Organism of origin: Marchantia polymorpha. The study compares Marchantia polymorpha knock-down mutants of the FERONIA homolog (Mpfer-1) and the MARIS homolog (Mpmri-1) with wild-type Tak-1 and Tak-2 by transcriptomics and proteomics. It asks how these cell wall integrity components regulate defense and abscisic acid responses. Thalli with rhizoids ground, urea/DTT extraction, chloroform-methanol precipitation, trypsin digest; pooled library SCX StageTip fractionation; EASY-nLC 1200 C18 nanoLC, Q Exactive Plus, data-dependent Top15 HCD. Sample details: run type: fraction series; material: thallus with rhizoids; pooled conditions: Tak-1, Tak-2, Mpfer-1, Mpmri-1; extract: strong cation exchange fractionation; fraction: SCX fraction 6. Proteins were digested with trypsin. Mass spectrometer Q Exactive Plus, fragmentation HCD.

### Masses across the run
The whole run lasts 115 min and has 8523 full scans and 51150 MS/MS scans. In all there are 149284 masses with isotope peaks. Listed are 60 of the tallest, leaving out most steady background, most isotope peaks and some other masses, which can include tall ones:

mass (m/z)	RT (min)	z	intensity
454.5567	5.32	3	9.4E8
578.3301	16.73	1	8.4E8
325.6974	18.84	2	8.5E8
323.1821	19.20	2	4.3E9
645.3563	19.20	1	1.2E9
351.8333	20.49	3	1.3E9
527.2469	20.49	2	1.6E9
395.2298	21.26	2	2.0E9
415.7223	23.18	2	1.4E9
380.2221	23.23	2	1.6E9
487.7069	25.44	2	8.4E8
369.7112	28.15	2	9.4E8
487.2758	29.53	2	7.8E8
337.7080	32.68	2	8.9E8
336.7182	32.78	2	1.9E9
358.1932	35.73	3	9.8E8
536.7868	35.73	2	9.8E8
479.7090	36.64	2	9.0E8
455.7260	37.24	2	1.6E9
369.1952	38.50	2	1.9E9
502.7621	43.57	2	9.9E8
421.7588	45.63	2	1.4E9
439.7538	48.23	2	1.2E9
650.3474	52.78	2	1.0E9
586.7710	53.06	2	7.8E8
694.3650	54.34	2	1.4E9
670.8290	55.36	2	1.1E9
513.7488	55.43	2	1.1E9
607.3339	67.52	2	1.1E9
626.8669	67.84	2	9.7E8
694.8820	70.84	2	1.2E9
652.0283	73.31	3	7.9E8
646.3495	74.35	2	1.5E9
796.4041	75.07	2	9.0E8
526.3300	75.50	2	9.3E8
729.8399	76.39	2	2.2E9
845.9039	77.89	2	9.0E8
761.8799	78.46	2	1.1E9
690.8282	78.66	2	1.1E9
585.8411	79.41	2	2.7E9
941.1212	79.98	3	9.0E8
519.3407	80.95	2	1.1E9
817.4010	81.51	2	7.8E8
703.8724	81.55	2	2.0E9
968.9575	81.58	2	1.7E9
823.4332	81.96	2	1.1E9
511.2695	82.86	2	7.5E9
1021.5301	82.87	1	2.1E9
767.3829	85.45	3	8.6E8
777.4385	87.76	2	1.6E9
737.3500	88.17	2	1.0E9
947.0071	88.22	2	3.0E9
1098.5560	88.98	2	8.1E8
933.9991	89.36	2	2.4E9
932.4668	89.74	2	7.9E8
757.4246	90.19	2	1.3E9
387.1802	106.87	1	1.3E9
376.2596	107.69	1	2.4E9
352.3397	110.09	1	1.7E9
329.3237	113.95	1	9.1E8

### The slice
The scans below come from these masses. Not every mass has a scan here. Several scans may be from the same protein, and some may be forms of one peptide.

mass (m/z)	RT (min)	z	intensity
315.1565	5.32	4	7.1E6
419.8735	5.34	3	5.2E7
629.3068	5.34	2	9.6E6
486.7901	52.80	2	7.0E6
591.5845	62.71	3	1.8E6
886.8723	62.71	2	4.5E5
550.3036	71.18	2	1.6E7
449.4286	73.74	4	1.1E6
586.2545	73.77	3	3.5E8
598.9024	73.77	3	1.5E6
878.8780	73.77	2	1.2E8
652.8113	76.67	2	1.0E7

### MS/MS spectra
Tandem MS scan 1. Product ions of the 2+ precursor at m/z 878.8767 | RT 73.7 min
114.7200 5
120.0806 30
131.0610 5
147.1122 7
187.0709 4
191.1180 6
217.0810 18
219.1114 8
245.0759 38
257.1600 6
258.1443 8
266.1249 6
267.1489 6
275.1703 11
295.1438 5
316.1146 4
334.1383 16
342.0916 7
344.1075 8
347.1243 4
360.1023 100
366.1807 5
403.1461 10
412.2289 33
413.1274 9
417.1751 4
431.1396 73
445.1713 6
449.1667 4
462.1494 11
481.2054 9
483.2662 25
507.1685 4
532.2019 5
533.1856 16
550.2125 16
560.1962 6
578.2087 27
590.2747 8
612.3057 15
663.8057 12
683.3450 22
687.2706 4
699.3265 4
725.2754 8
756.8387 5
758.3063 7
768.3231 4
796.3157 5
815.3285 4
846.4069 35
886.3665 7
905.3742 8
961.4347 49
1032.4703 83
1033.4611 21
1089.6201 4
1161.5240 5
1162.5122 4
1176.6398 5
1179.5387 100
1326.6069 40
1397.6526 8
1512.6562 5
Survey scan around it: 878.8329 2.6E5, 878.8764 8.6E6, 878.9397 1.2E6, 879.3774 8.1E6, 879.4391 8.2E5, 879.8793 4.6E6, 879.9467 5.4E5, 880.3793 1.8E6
Fragment assignments: 147.1122 [y1 +K] | 275.1703 [y2 +Q] | 412.2289 [y3 +H] | 483.2662 [y4 +A] | 612.3057 [y5 +E] | 683.3450 [y6 +A] | 846.4069 [y7 +Y] | 961.4347 [y8 +D] | 1032.4703 [y9 +A] | 1179.5387 [y10 +F] | 590.2747 [y10++] | 1326.6069 [y11 +F] | 663.8057 [y11++] | 1397.6526 [y12 +A] | 699.3265 [y12++] | 756.8387 [y13++ +D] | 245.0759 [b2 +DE] | 360.1023 [b3 +D] | 431.1396 [b4 +A] | 578.2087 [b5 +F] | 725.2754 [b6 +F] | 796.3157 [b7 +A] | 257.1600 [y2-H2O] | 258.1443 [y2-NH3] | 1161.5240 [y10-H2O] | 1162.5122 [y10-NH3] | 342.0916 [b3-H2O] | 413.1274 [b4-H2O] | 560.1962 [b5-H2O] | 217.0810 [a2] | 403.1461 [a4] | 550.2125 [a5] | 187.0709 [int DA] | 191.1180 [int AF-CO] | 219.1114 [int AF] | 266.1249 [int HQ] | 267.1489 [int FF-CO] | 295.1438 [int FF] | 316.1146 [int EDA] | 334.1383 [int DAF] | 366.1807 [int AFF] | 481.2054 [int DAFF] | 120.0806 [immonium F]
Likeliest peptide: DEDAFFADYAEAHQK
P(correct): 99%

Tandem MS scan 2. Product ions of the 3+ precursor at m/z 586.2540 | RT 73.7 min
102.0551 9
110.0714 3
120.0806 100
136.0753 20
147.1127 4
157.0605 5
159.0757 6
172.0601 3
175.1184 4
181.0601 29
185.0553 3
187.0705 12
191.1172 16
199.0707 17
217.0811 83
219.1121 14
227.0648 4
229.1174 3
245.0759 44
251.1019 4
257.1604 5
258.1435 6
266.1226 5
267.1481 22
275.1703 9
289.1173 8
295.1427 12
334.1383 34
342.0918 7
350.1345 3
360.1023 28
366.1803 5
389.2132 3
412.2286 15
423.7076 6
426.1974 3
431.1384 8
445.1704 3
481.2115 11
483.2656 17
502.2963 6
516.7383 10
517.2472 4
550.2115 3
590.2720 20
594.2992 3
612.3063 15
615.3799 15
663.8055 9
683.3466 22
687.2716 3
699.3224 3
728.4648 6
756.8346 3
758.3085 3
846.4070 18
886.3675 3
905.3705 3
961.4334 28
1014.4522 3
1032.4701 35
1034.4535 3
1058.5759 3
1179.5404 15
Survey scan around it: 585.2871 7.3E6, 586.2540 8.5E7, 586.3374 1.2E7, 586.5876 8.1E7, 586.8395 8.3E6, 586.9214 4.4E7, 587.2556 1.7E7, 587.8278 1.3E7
Same neutral mass as scan 1, at another charge and at about the same time. Shared peaks include that scan's y7, y8, y9, y10, y10++, y11++, y12++ and y13++.
Fragment assignments: 147.1127 [y1 +K] | 275.1703 [y2 +Q] | 412.2286 [y3 +H] | 483.2656 [y4 +A] | 612.3063 [y5 +E] | 683.3466 [y6 +A] | 846.4070 [y7 +Y] | 423.7076 [y7++] | 961.4334 [y8 +D] | 1032.4701 [y9 +A] | 516.7383 [y9++] | 1179.5404 [y10 +F] | 590.2720 [y10++] | 663.8055 [y11++ +F] | 699.3224 [y12++ +A] | 756.8346 [y13++ +D] | 245.0759 [b2 +DE] | 360.1023 [b3 +D] | 431.1384 [b4 +A] | 257.1604 [y2-H2O] | 258.1435 [y2-NH3] | 594.2992 [y5-H2O] | 1014.4522 [y9-H2O] | 227.0648 [b2-H2O] | 342.0918 [b3-H2O] | 217.0811 [a2] | 159.0757 [int DA-CO] | 187.0705 [int DA] | 191.1172 [int AF-CO] | 219.1121 [int AF] | 266.1226 [int HQ] | 267.1481 [int FF-CO] | 295.1427 [int FF] | 334.1383 [int DAF] | 350.1345 [int ADY] | 366.1803 [int AFF] | 102.0551 [immonium E] | 110.0714 [immonium H] | 120.0806 [immonium F] | 136.0753 [immonium Y]
Likeliest peptide: DEDAFFADYAEAHQK
P(correct): 99%

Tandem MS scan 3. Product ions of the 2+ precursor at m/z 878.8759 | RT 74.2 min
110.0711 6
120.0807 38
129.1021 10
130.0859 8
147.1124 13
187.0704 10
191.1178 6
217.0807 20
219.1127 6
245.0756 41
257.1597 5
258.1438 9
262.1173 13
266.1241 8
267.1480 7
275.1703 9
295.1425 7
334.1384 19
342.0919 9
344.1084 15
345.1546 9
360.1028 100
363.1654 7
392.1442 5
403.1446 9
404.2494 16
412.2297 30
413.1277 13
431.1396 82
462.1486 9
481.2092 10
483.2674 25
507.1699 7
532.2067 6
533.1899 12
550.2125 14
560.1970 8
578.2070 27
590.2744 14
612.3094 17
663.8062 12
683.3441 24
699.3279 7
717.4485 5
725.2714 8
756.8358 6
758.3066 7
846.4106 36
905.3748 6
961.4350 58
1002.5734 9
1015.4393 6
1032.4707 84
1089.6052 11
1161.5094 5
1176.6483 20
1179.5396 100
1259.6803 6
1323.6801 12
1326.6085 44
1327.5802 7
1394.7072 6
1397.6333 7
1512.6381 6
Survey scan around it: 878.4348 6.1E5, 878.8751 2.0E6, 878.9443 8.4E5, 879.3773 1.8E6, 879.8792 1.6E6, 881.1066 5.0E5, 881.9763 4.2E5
The same precursor as scan 1. The peaks in common include that scan's y9, y10, y10++, y11, y11++, y12, y12++ and y13++.
Fragment assignments: 147.1124 [y1 +K] | 275.1703 [y2 +Q] | 412.2297 [y3 +H] | 483.2674 [y4 +A] | 612.3094 [y5 +E] | 683.3441 [y6 +A] | 846.4106 [y7 +Y] | 961.4350 [y8 +D] | 1032.4707 [y9 +A] | 1179.5396 [y10 +F] | 590.2744 [y10++] | 1326.6085 [y11 +F] | 663.8062 [y11++] | 1397.6333 [y12 +A] | 699.3279 [y12++] | 756.8358 [y13++ +D] | 245.0756 [b2 +DE] | 360.1028 [b3 +D] | 431.1396 [b4 +A] | 578.2070 [b5 +F] | 725.2714 [b6 +F] | 129.1021 [y1-H2O] | 130.0859 [y1-NH3] | 257.1597 [y2-H2O] | 258.1438 [y2-NH3] | 1015.4393 [y9-NH3] | 342.0919 [b3-H2O] | 413.1277 [b4-H2O] | 560.1970 [b5-H2O] | 217.0807 [a2] | 403.1446 [a4] | 550.2125 [a5] | 187.0704 [int DA] | 191.1178 [int AF-CO] | 219.1127 [int AF] | 266.1241 [int HQ] | 267.1480 [int FF-CO] | 295.1425 [int FF] | 334.1384 [int DAF] | 481.2092 [int DAFF] | 110.0711 [immonium H] | 120.0807 [immonium F]
Likeliest peptide: DEDAFFADYAEAHQK
P(correct): 99%
Likely interfering peptide: FNTAM[Oxidation]SSGDITLVGTVK/2 at m/z 878.94, with 262.1173 [b2] | 363.1654 [b3] | 404.2494 [y4] | 717.4485 [y7] | 1002.5734 [y10] | 1089.6052 [y11] | 1176.6483 [y12] | 1323.6801 [y13] | 1394.7072 [y14]

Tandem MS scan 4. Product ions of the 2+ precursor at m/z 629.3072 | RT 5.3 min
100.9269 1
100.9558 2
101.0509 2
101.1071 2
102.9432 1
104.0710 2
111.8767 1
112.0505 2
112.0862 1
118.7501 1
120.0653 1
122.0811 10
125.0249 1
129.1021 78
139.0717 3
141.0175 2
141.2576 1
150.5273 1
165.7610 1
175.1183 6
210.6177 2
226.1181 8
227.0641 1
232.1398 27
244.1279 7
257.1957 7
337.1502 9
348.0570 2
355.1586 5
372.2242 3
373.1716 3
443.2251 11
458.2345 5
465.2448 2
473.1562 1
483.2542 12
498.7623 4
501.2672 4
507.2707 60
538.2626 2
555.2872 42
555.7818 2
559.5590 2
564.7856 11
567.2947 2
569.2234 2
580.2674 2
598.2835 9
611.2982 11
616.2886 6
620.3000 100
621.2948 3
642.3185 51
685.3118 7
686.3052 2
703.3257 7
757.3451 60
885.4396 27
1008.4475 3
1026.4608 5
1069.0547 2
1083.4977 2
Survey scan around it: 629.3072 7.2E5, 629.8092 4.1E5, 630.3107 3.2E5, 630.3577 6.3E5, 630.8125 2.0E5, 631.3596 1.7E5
Fragment assignments: 175.1183 [y1 +R] | 232.1398 [y2 +G] | 458.2345 [y4 +PE] | 555.2872 [y5 +P] | 642.3185 [y6 +S] | 757.3451 [y7 +D] | 885.4396 [y8 +K] | 443.2251 [y8++] | 507.2707 [y9++ +K] | 564.7856 [y10++ +D] | 373.1716 [b3 +EDK] | 501.2672 [b4 +K] | 616.2886 [b5 +D] | 703.3257 [b6 +S] | 1026.4608 [b9 +PPE] | 1083.4977 [b10 +G] | 538.2626 [y5-NH3] | 498.7623 [y9-NH3++] | 555.7818 [y10-H2O++] | 227.0641 [b2-H2O] | 355.1586 [b3-H2O] | 483.2542 [b4-H2O] | 598.2835 [b5-H2O] | 685.3118 [b6-H2O] | 686.3052 [b6-NH3] | 620.3000 [p-H2O++] | 244.1279 [int DK] | 257.1957 [int KK] | 372.2242 [int DKK] | 101.1071 [immonium K] | 112.0862 [immonium R-NH3]
Likeliest peptide: EDKKDSPPEGR
P(correct): 99%

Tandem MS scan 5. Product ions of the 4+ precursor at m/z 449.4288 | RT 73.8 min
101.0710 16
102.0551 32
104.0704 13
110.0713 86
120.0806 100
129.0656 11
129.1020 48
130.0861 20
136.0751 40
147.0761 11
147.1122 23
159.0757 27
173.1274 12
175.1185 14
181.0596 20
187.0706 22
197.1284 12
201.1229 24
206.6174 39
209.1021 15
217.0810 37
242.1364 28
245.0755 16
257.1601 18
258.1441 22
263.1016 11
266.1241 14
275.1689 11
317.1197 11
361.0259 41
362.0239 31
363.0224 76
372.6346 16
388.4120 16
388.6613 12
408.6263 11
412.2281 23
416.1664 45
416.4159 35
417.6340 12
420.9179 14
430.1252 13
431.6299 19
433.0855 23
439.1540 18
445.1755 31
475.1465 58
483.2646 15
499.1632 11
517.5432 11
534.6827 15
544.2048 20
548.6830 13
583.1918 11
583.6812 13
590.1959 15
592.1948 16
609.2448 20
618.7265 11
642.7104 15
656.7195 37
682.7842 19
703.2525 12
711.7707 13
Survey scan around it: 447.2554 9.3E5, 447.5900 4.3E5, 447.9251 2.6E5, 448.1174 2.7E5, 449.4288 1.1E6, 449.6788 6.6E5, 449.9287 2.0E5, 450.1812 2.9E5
Relative to scan 2, this peptide measures about 37.95 Da heavier. Recurring here: scan 2's b2, y1, y2, y3 and y4. Moved by the same mass, divided by the ion's charge: scan 2's y10++ to 609.2448, y11++ to 682.7842.
Fragment assignments: 147.1122 [y1 +K] | 275.1689 [y2 +Q] | 412.2281 [y3 +H] | 206.6174 [y3++] | 483.2646 [y4 +A] | 242.1364 [y4++] | 609.2448 [y10++] | 682.7842 [y11++ +F] | 517.5432 [y13+++ +DA] | 388.4120 [y13++++] | 245.0755 [b2 +DE] | 129.1020 [y1-H2O] | 130.0861 [y1-NH3] | 257.1601 [y2-H2O] | 258.1441 [y2-NH3] | 217.0810 [a2] | 101.0710 [immonium Q] | 102.0551 [immonium E] | 110.0713 [immonium H] | 120.0806 [immonium F] | 136.0751 [immonium Y] | 388.6613 [y13++++ isotope]
Likeliest peptide: DEDAFFADYAEAHQK, carrying a calcium ion in place of two protons (+37.947 Da) at an undetermined site
P(correct): 90%

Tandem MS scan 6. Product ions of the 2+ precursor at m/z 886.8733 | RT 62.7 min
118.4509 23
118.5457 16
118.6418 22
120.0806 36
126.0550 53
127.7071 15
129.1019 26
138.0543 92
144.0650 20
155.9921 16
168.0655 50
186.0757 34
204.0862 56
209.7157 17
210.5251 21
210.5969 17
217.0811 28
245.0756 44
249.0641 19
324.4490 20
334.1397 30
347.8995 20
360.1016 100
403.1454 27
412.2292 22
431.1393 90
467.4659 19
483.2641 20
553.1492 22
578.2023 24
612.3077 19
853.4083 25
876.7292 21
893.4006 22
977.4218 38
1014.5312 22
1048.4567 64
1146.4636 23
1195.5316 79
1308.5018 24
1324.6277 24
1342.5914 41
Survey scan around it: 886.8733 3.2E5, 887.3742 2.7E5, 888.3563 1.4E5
Fragment assignments: none made
Likeliest peptide: none found

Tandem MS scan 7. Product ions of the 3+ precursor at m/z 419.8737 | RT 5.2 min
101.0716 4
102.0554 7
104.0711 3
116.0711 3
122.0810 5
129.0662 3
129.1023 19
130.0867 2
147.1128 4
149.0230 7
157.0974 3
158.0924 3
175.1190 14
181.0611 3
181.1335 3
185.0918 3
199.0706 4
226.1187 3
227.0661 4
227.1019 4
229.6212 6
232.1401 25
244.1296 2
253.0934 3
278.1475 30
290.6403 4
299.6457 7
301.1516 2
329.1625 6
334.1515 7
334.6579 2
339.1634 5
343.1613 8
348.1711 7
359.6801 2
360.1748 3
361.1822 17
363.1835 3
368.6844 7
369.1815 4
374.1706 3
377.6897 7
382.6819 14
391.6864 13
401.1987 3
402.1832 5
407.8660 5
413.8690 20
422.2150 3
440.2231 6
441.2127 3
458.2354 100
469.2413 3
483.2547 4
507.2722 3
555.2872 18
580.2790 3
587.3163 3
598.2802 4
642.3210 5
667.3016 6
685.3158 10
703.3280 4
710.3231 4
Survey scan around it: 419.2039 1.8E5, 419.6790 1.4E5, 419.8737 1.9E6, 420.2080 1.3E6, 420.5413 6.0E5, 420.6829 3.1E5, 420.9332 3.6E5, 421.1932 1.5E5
The same neutral mass as scan 4, in a different charge state and at about the same time. Recurring here: that scan's b6, y1, y2, y4, y5, y6 and y9++.
Fragment assignments: 175.1190 [y1 +R] | 232.1401 [y2 +G] | 361.1822 [y3 +E] | 458.2354 [y4 +P] | 229.6212 [y4++] | 555.2872 [y5 +P] | 278.1475 [y5++] | 642.3210 [y6 +S] | 507.2722 [y9++ +KKD] | 703.3280 [b6] | 158.0924 [y1-NH3] | 440.2231 [y4-H2O] | 441.2127 [y4-NH3] | 227.0661 [b2-H2O] | 483.2547 [b4-H2O] | 598.2802 [b5-H2O] | 299.6457 [b5-H2O++] | 685.3158 [b6-H2O] | 343.1613 [b6-H2O++] | 391.6864 [b7-H2O++] | 102.0554 [a1] | 413.8690 [p-H2O+++] | 157.0974 [int SP-CO] | 185.0918 [int SP] | 227.1019 [int PE] | 244.1296 [int DK]
Likeliest peptide: EDKKDSPPEGR
P(correct): 99%

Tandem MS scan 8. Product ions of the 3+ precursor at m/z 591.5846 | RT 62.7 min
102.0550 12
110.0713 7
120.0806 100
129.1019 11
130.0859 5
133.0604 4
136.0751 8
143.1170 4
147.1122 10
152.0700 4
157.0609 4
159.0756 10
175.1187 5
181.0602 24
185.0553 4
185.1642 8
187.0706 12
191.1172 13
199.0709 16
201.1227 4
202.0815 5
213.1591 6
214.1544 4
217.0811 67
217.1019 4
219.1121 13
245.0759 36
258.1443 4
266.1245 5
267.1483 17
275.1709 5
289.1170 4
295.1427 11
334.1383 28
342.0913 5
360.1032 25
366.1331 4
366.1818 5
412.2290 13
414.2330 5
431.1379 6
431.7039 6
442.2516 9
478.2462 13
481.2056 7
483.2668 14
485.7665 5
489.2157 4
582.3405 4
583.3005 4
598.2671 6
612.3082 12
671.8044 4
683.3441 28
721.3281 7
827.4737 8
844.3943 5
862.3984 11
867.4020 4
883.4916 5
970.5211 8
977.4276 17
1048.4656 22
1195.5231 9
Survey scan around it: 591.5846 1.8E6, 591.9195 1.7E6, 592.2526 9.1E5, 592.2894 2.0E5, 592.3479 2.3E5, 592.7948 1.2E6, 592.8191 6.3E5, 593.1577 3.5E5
Fragment assignments: none made
Likeliest peptide: unassigned

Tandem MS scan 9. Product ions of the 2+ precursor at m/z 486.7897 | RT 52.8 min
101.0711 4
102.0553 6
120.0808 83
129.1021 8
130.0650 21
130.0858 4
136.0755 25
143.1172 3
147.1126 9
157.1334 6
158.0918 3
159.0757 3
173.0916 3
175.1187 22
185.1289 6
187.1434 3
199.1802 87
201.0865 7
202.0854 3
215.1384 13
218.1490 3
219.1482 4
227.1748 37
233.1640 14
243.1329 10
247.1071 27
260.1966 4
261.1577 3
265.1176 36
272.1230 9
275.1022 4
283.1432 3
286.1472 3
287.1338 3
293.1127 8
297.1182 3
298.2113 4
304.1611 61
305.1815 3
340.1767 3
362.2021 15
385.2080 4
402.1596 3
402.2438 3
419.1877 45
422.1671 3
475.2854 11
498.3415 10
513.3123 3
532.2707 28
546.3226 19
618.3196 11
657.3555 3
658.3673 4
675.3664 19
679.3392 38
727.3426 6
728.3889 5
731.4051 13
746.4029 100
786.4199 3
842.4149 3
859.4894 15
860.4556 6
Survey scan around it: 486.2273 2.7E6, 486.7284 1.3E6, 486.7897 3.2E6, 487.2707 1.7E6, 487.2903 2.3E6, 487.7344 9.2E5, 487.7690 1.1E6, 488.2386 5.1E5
Fragment assignments: 147.1126 [y1 +K] | 218.1490 [y2 +A] | 305.1815 [y3 +S] | 362.2021 [y4 +G] | 475.2854 [y5 +L] | 546.3226 [y6 +A] | 675.3664 [y7 +E] | 746.4029 [y8 +A] | 859.4894 [y9 +L] | 227.1748 [b2 +LL] | 298.2113 [b3 +A] | 129.1021 [y1-H2O] | 130.0858 [y1-NH3] | 657.3555 [y7-H2O] | 728.3889 [y8-H2O] | 199.1802 [a2] | 272.1230 [int AEA] | 385.2080 [int LAEA] | 102.0553 [immonium E]
Likeliest peptide: LLAEALGSAK
P(correct): 99%

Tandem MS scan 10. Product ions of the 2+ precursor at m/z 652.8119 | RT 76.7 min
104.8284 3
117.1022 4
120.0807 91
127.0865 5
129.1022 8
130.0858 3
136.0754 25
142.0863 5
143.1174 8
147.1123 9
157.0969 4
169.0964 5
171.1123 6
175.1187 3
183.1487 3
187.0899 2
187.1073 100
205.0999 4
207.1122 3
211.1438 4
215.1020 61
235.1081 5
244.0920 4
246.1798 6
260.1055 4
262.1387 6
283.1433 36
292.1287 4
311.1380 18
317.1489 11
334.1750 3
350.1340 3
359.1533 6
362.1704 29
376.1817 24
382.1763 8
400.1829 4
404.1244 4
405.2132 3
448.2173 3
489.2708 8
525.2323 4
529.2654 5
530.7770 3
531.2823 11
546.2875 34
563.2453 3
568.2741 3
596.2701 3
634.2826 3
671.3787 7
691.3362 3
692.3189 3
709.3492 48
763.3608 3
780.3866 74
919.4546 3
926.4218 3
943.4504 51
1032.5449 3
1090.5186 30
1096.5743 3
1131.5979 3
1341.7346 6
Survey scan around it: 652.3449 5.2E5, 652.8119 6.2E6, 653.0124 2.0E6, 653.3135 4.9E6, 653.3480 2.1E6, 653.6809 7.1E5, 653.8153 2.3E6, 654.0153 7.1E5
Fragment assignments: 147.1123 [y1 +K] | 262.1387 [y2 +D] | 376.1817 [y3 +N] | 489.2708 [y4 +L] | 546.2875 [y5 +G] | 709.3492 [y6 +Y] | 780.3866 [y7 +A] | 943.4504 [y8 +Y] | 1090.5186 [y9 +F] | 215.1020 [b2 +DV] | 362.1704 [b3 +F] | 525.2323 [b4 +Y] | 596.2701 [b5 +A] | 129.1022 [y1-H2O] | 130.0858 [y1-NH3] | 359.1533 [y3-NH3] | 529.2654 [y5-NH3] | 691.3362 [y6-H2O] | 692.3189 [y6-NH3] | 763.3608 [y7-NH3] | 926.4218 [y8-NH3] | 187.1073 [a2] | 334.1750 [a3] | 568.2741 [a5] | 143.1174 [int GL-CO] | 171.1123 [int GL] | 207.1122 [int YA-CO] | 235.1081 [int YA] | 283.1433 [int FY-CO] | 292.1287 [int AYG] | 311.1380 [int FY] | 382.1763 [int FYA] | 400.1829 [int GLND] | 405.2132 [int AYGL] | 448.2173 [int YGLN] | 120.0807 [immonium F] | 136.0754 [immonium Y]
Likeliest peptide: DVFYAYGLNDK
P(correct): 99%

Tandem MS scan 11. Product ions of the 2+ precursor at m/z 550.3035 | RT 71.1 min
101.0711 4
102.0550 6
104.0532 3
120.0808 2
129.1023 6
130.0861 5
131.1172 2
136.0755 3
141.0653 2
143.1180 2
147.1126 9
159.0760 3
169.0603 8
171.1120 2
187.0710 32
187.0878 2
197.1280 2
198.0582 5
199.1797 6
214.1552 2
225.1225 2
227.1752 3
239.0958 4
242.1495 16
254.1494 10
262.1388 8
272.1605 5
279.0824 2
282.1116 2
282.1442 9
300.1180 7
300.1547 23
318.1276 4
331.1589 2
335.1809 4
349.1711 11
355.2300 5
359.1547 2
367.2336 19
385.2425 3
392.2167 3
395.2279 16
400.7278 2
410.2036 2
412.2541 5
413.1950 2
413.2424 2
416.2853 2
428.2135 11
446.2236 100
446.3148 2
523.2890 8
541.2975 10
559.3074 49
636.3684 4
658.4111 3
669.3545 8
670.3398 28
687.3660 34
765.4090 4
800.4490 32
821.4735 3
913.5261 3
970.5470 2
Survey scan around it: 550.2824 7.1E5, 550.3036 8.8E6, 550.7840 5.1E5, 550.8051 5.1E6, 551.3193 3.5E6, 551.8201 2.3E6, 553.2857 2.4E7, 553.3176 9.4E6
Fragment assignments: 147.1126 [y1 +K] | 262.1388 [y2 +D] | 349.1711 [y3 +S] | 446.2236 [y4 +P] | 559.3074 [y5 +L] | 687.3660 [y6 +Q] | 800.4490 [y7 +L] | 400.7278 [y7++] | 913.5261 [y8 +L] | 970.5470 [y9 +G] | 187.0710 [b2 +EG] | 300.1547 [b3 +L] | 413.2424 [b4 +L] | 541.2975 [b5 +Q] | 129.1023 [y1-H2O] | 130.0861 [y1-NH3] | 331.1589 [y3-H2O] | 428.2135 [y4-H2O] | 669.3545 [y6-H2O] | 670.3398 [y6-NH3] | 335.1809 [y6-H2O++] | 392.2167 [y7-NH3++] | 169.0603 [b2-H2O] | 282.1442 [b3-H2O] | 395.2279 [b4-H2O] | 523.2890 [b5-H2O] | 636.3684 [b6-H2O] | 102.0550 [a1] | 159.0760 [a2] | 272.1605 [a3] | 385.2425 [a4] | 143.1180 [int GL-CO] | 171.1120 [int GL] | 199.1797 [int LL-CO] | 214.1552 [int LQ-CO] | 227.1752 [int LL] | 242.1495 [int LQ] | 300.1180 [int PSD] | 412.2541 [int GLLQ] | 101.0711 [immonium Q]
Likeliest peptide: EGLLQLPSDK
P(correct): 99%

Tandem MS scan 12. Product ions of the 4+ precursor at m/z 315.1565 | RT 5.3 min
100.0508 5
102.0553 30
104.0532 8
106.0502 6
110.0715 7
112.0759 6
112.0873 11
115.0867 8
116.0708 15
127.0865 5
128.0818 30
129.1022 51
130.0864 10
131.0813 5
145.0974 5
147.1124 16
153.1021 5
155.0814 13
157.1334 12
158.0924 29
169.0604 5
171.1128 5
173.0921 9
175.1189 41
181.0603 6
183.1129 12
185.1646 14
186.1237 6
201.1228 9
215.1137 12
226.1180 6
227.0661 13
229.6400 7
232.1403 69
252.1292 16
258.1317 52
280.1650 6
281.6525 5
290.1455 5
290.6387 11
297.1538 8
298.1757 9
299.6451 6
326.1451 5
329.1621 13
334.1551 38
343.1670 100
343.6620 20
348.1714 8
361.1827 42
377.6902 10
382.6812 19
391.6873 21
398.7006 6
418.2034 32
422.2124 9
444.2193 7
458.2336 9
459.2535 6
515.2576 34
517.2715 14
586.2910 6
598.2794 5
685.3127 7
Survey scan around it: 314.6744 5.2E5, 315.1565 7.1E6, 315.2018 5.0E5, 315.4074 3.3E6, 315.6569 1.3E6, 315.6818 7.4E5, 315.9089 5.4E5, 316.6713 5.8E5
Same neutral mass as scan 7, at another charge and at about the same time. Shared peaks include that scan's y1, y2, y3 and y4.
Fragment assignments: 175.1189 [y1 +R] | 232.1403 [y2 +G] | 361.1827 [y3 +E] | 458.2336 [y4 +P] | 158.0924 [y1-NH3] | 215.1137 [y2-NH3] | 343.1670 [y3-H2O] | 227.0661 [b2-H2O] | 598.2794 [b5-H2O] | 299.6451 [b5-H2O++] | 685.3127 [b6-H2O] | 391.6873 [b7-H2O++] | 102.0553 [a1] | 459.2535 [int KKDS] | 112.0873 [immonium R-NH3]
Likeliest peptide: EDKKDSPPEGR
P(correct): 90%

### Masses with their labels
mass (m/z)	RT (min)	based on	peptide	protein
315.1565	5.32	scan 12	EDKKDSPPEGR	L-ascorbate peroxidase (A0A176VJR4)
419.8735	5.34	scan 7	EDKKDSPPEGR	L-ascorbate peroxidase (A0A176VJR4)
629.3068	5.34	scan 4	EDKKDSPPEGR	L-ascorbate peroxidase (A0A176VJR4)
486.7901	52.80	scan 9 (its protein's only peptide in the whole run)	LLAEALGSAK	Uncharacterized protein (A0A176W7D0) (rests on one peptide)
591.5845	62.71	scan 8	not assigned	-
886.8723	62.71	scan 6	not assigned	-
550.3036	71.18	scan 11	EGLLQLPSDK	L-ascorbate peroxidase (A0A176VJR4)
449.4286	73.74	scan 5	DEDAFFADYAEAHQK, carrying a calcium ion in place of two protons (+37.947 Da) at an undetermined site	L-ascorbate peroxidase (A0A176VJR4)
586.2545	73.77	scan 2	DEDAFFADYAEAHQK	L-ascorbate peroxidase (A0A176VJR4)
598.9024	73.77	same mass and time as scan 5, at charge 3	DEDAFFADYAEAHQK + a calcium ion in place of two protons (+37.947 Da) (site open)	L-ascorbate peroxidase (A0A176VJR4)
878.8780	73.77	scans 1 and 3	DEDAFFADYAEAHQK	L-ascorbate peroxidase (A0A176VJR4)
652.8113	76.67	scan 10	DVFYAYGLNDK	L-ascorbate peroxidase (A0A176VJR4)

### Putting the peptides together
- Scans 1, 2, 3, 4, 5, 7, 10, 11 and 12: 4 peptides of L-ascorbate peroxidase (AXG93_17s1060, A0A176VJR4). These scans cover residues 148-158, 171-181, 227-236 and 254-268 of its 273 residues.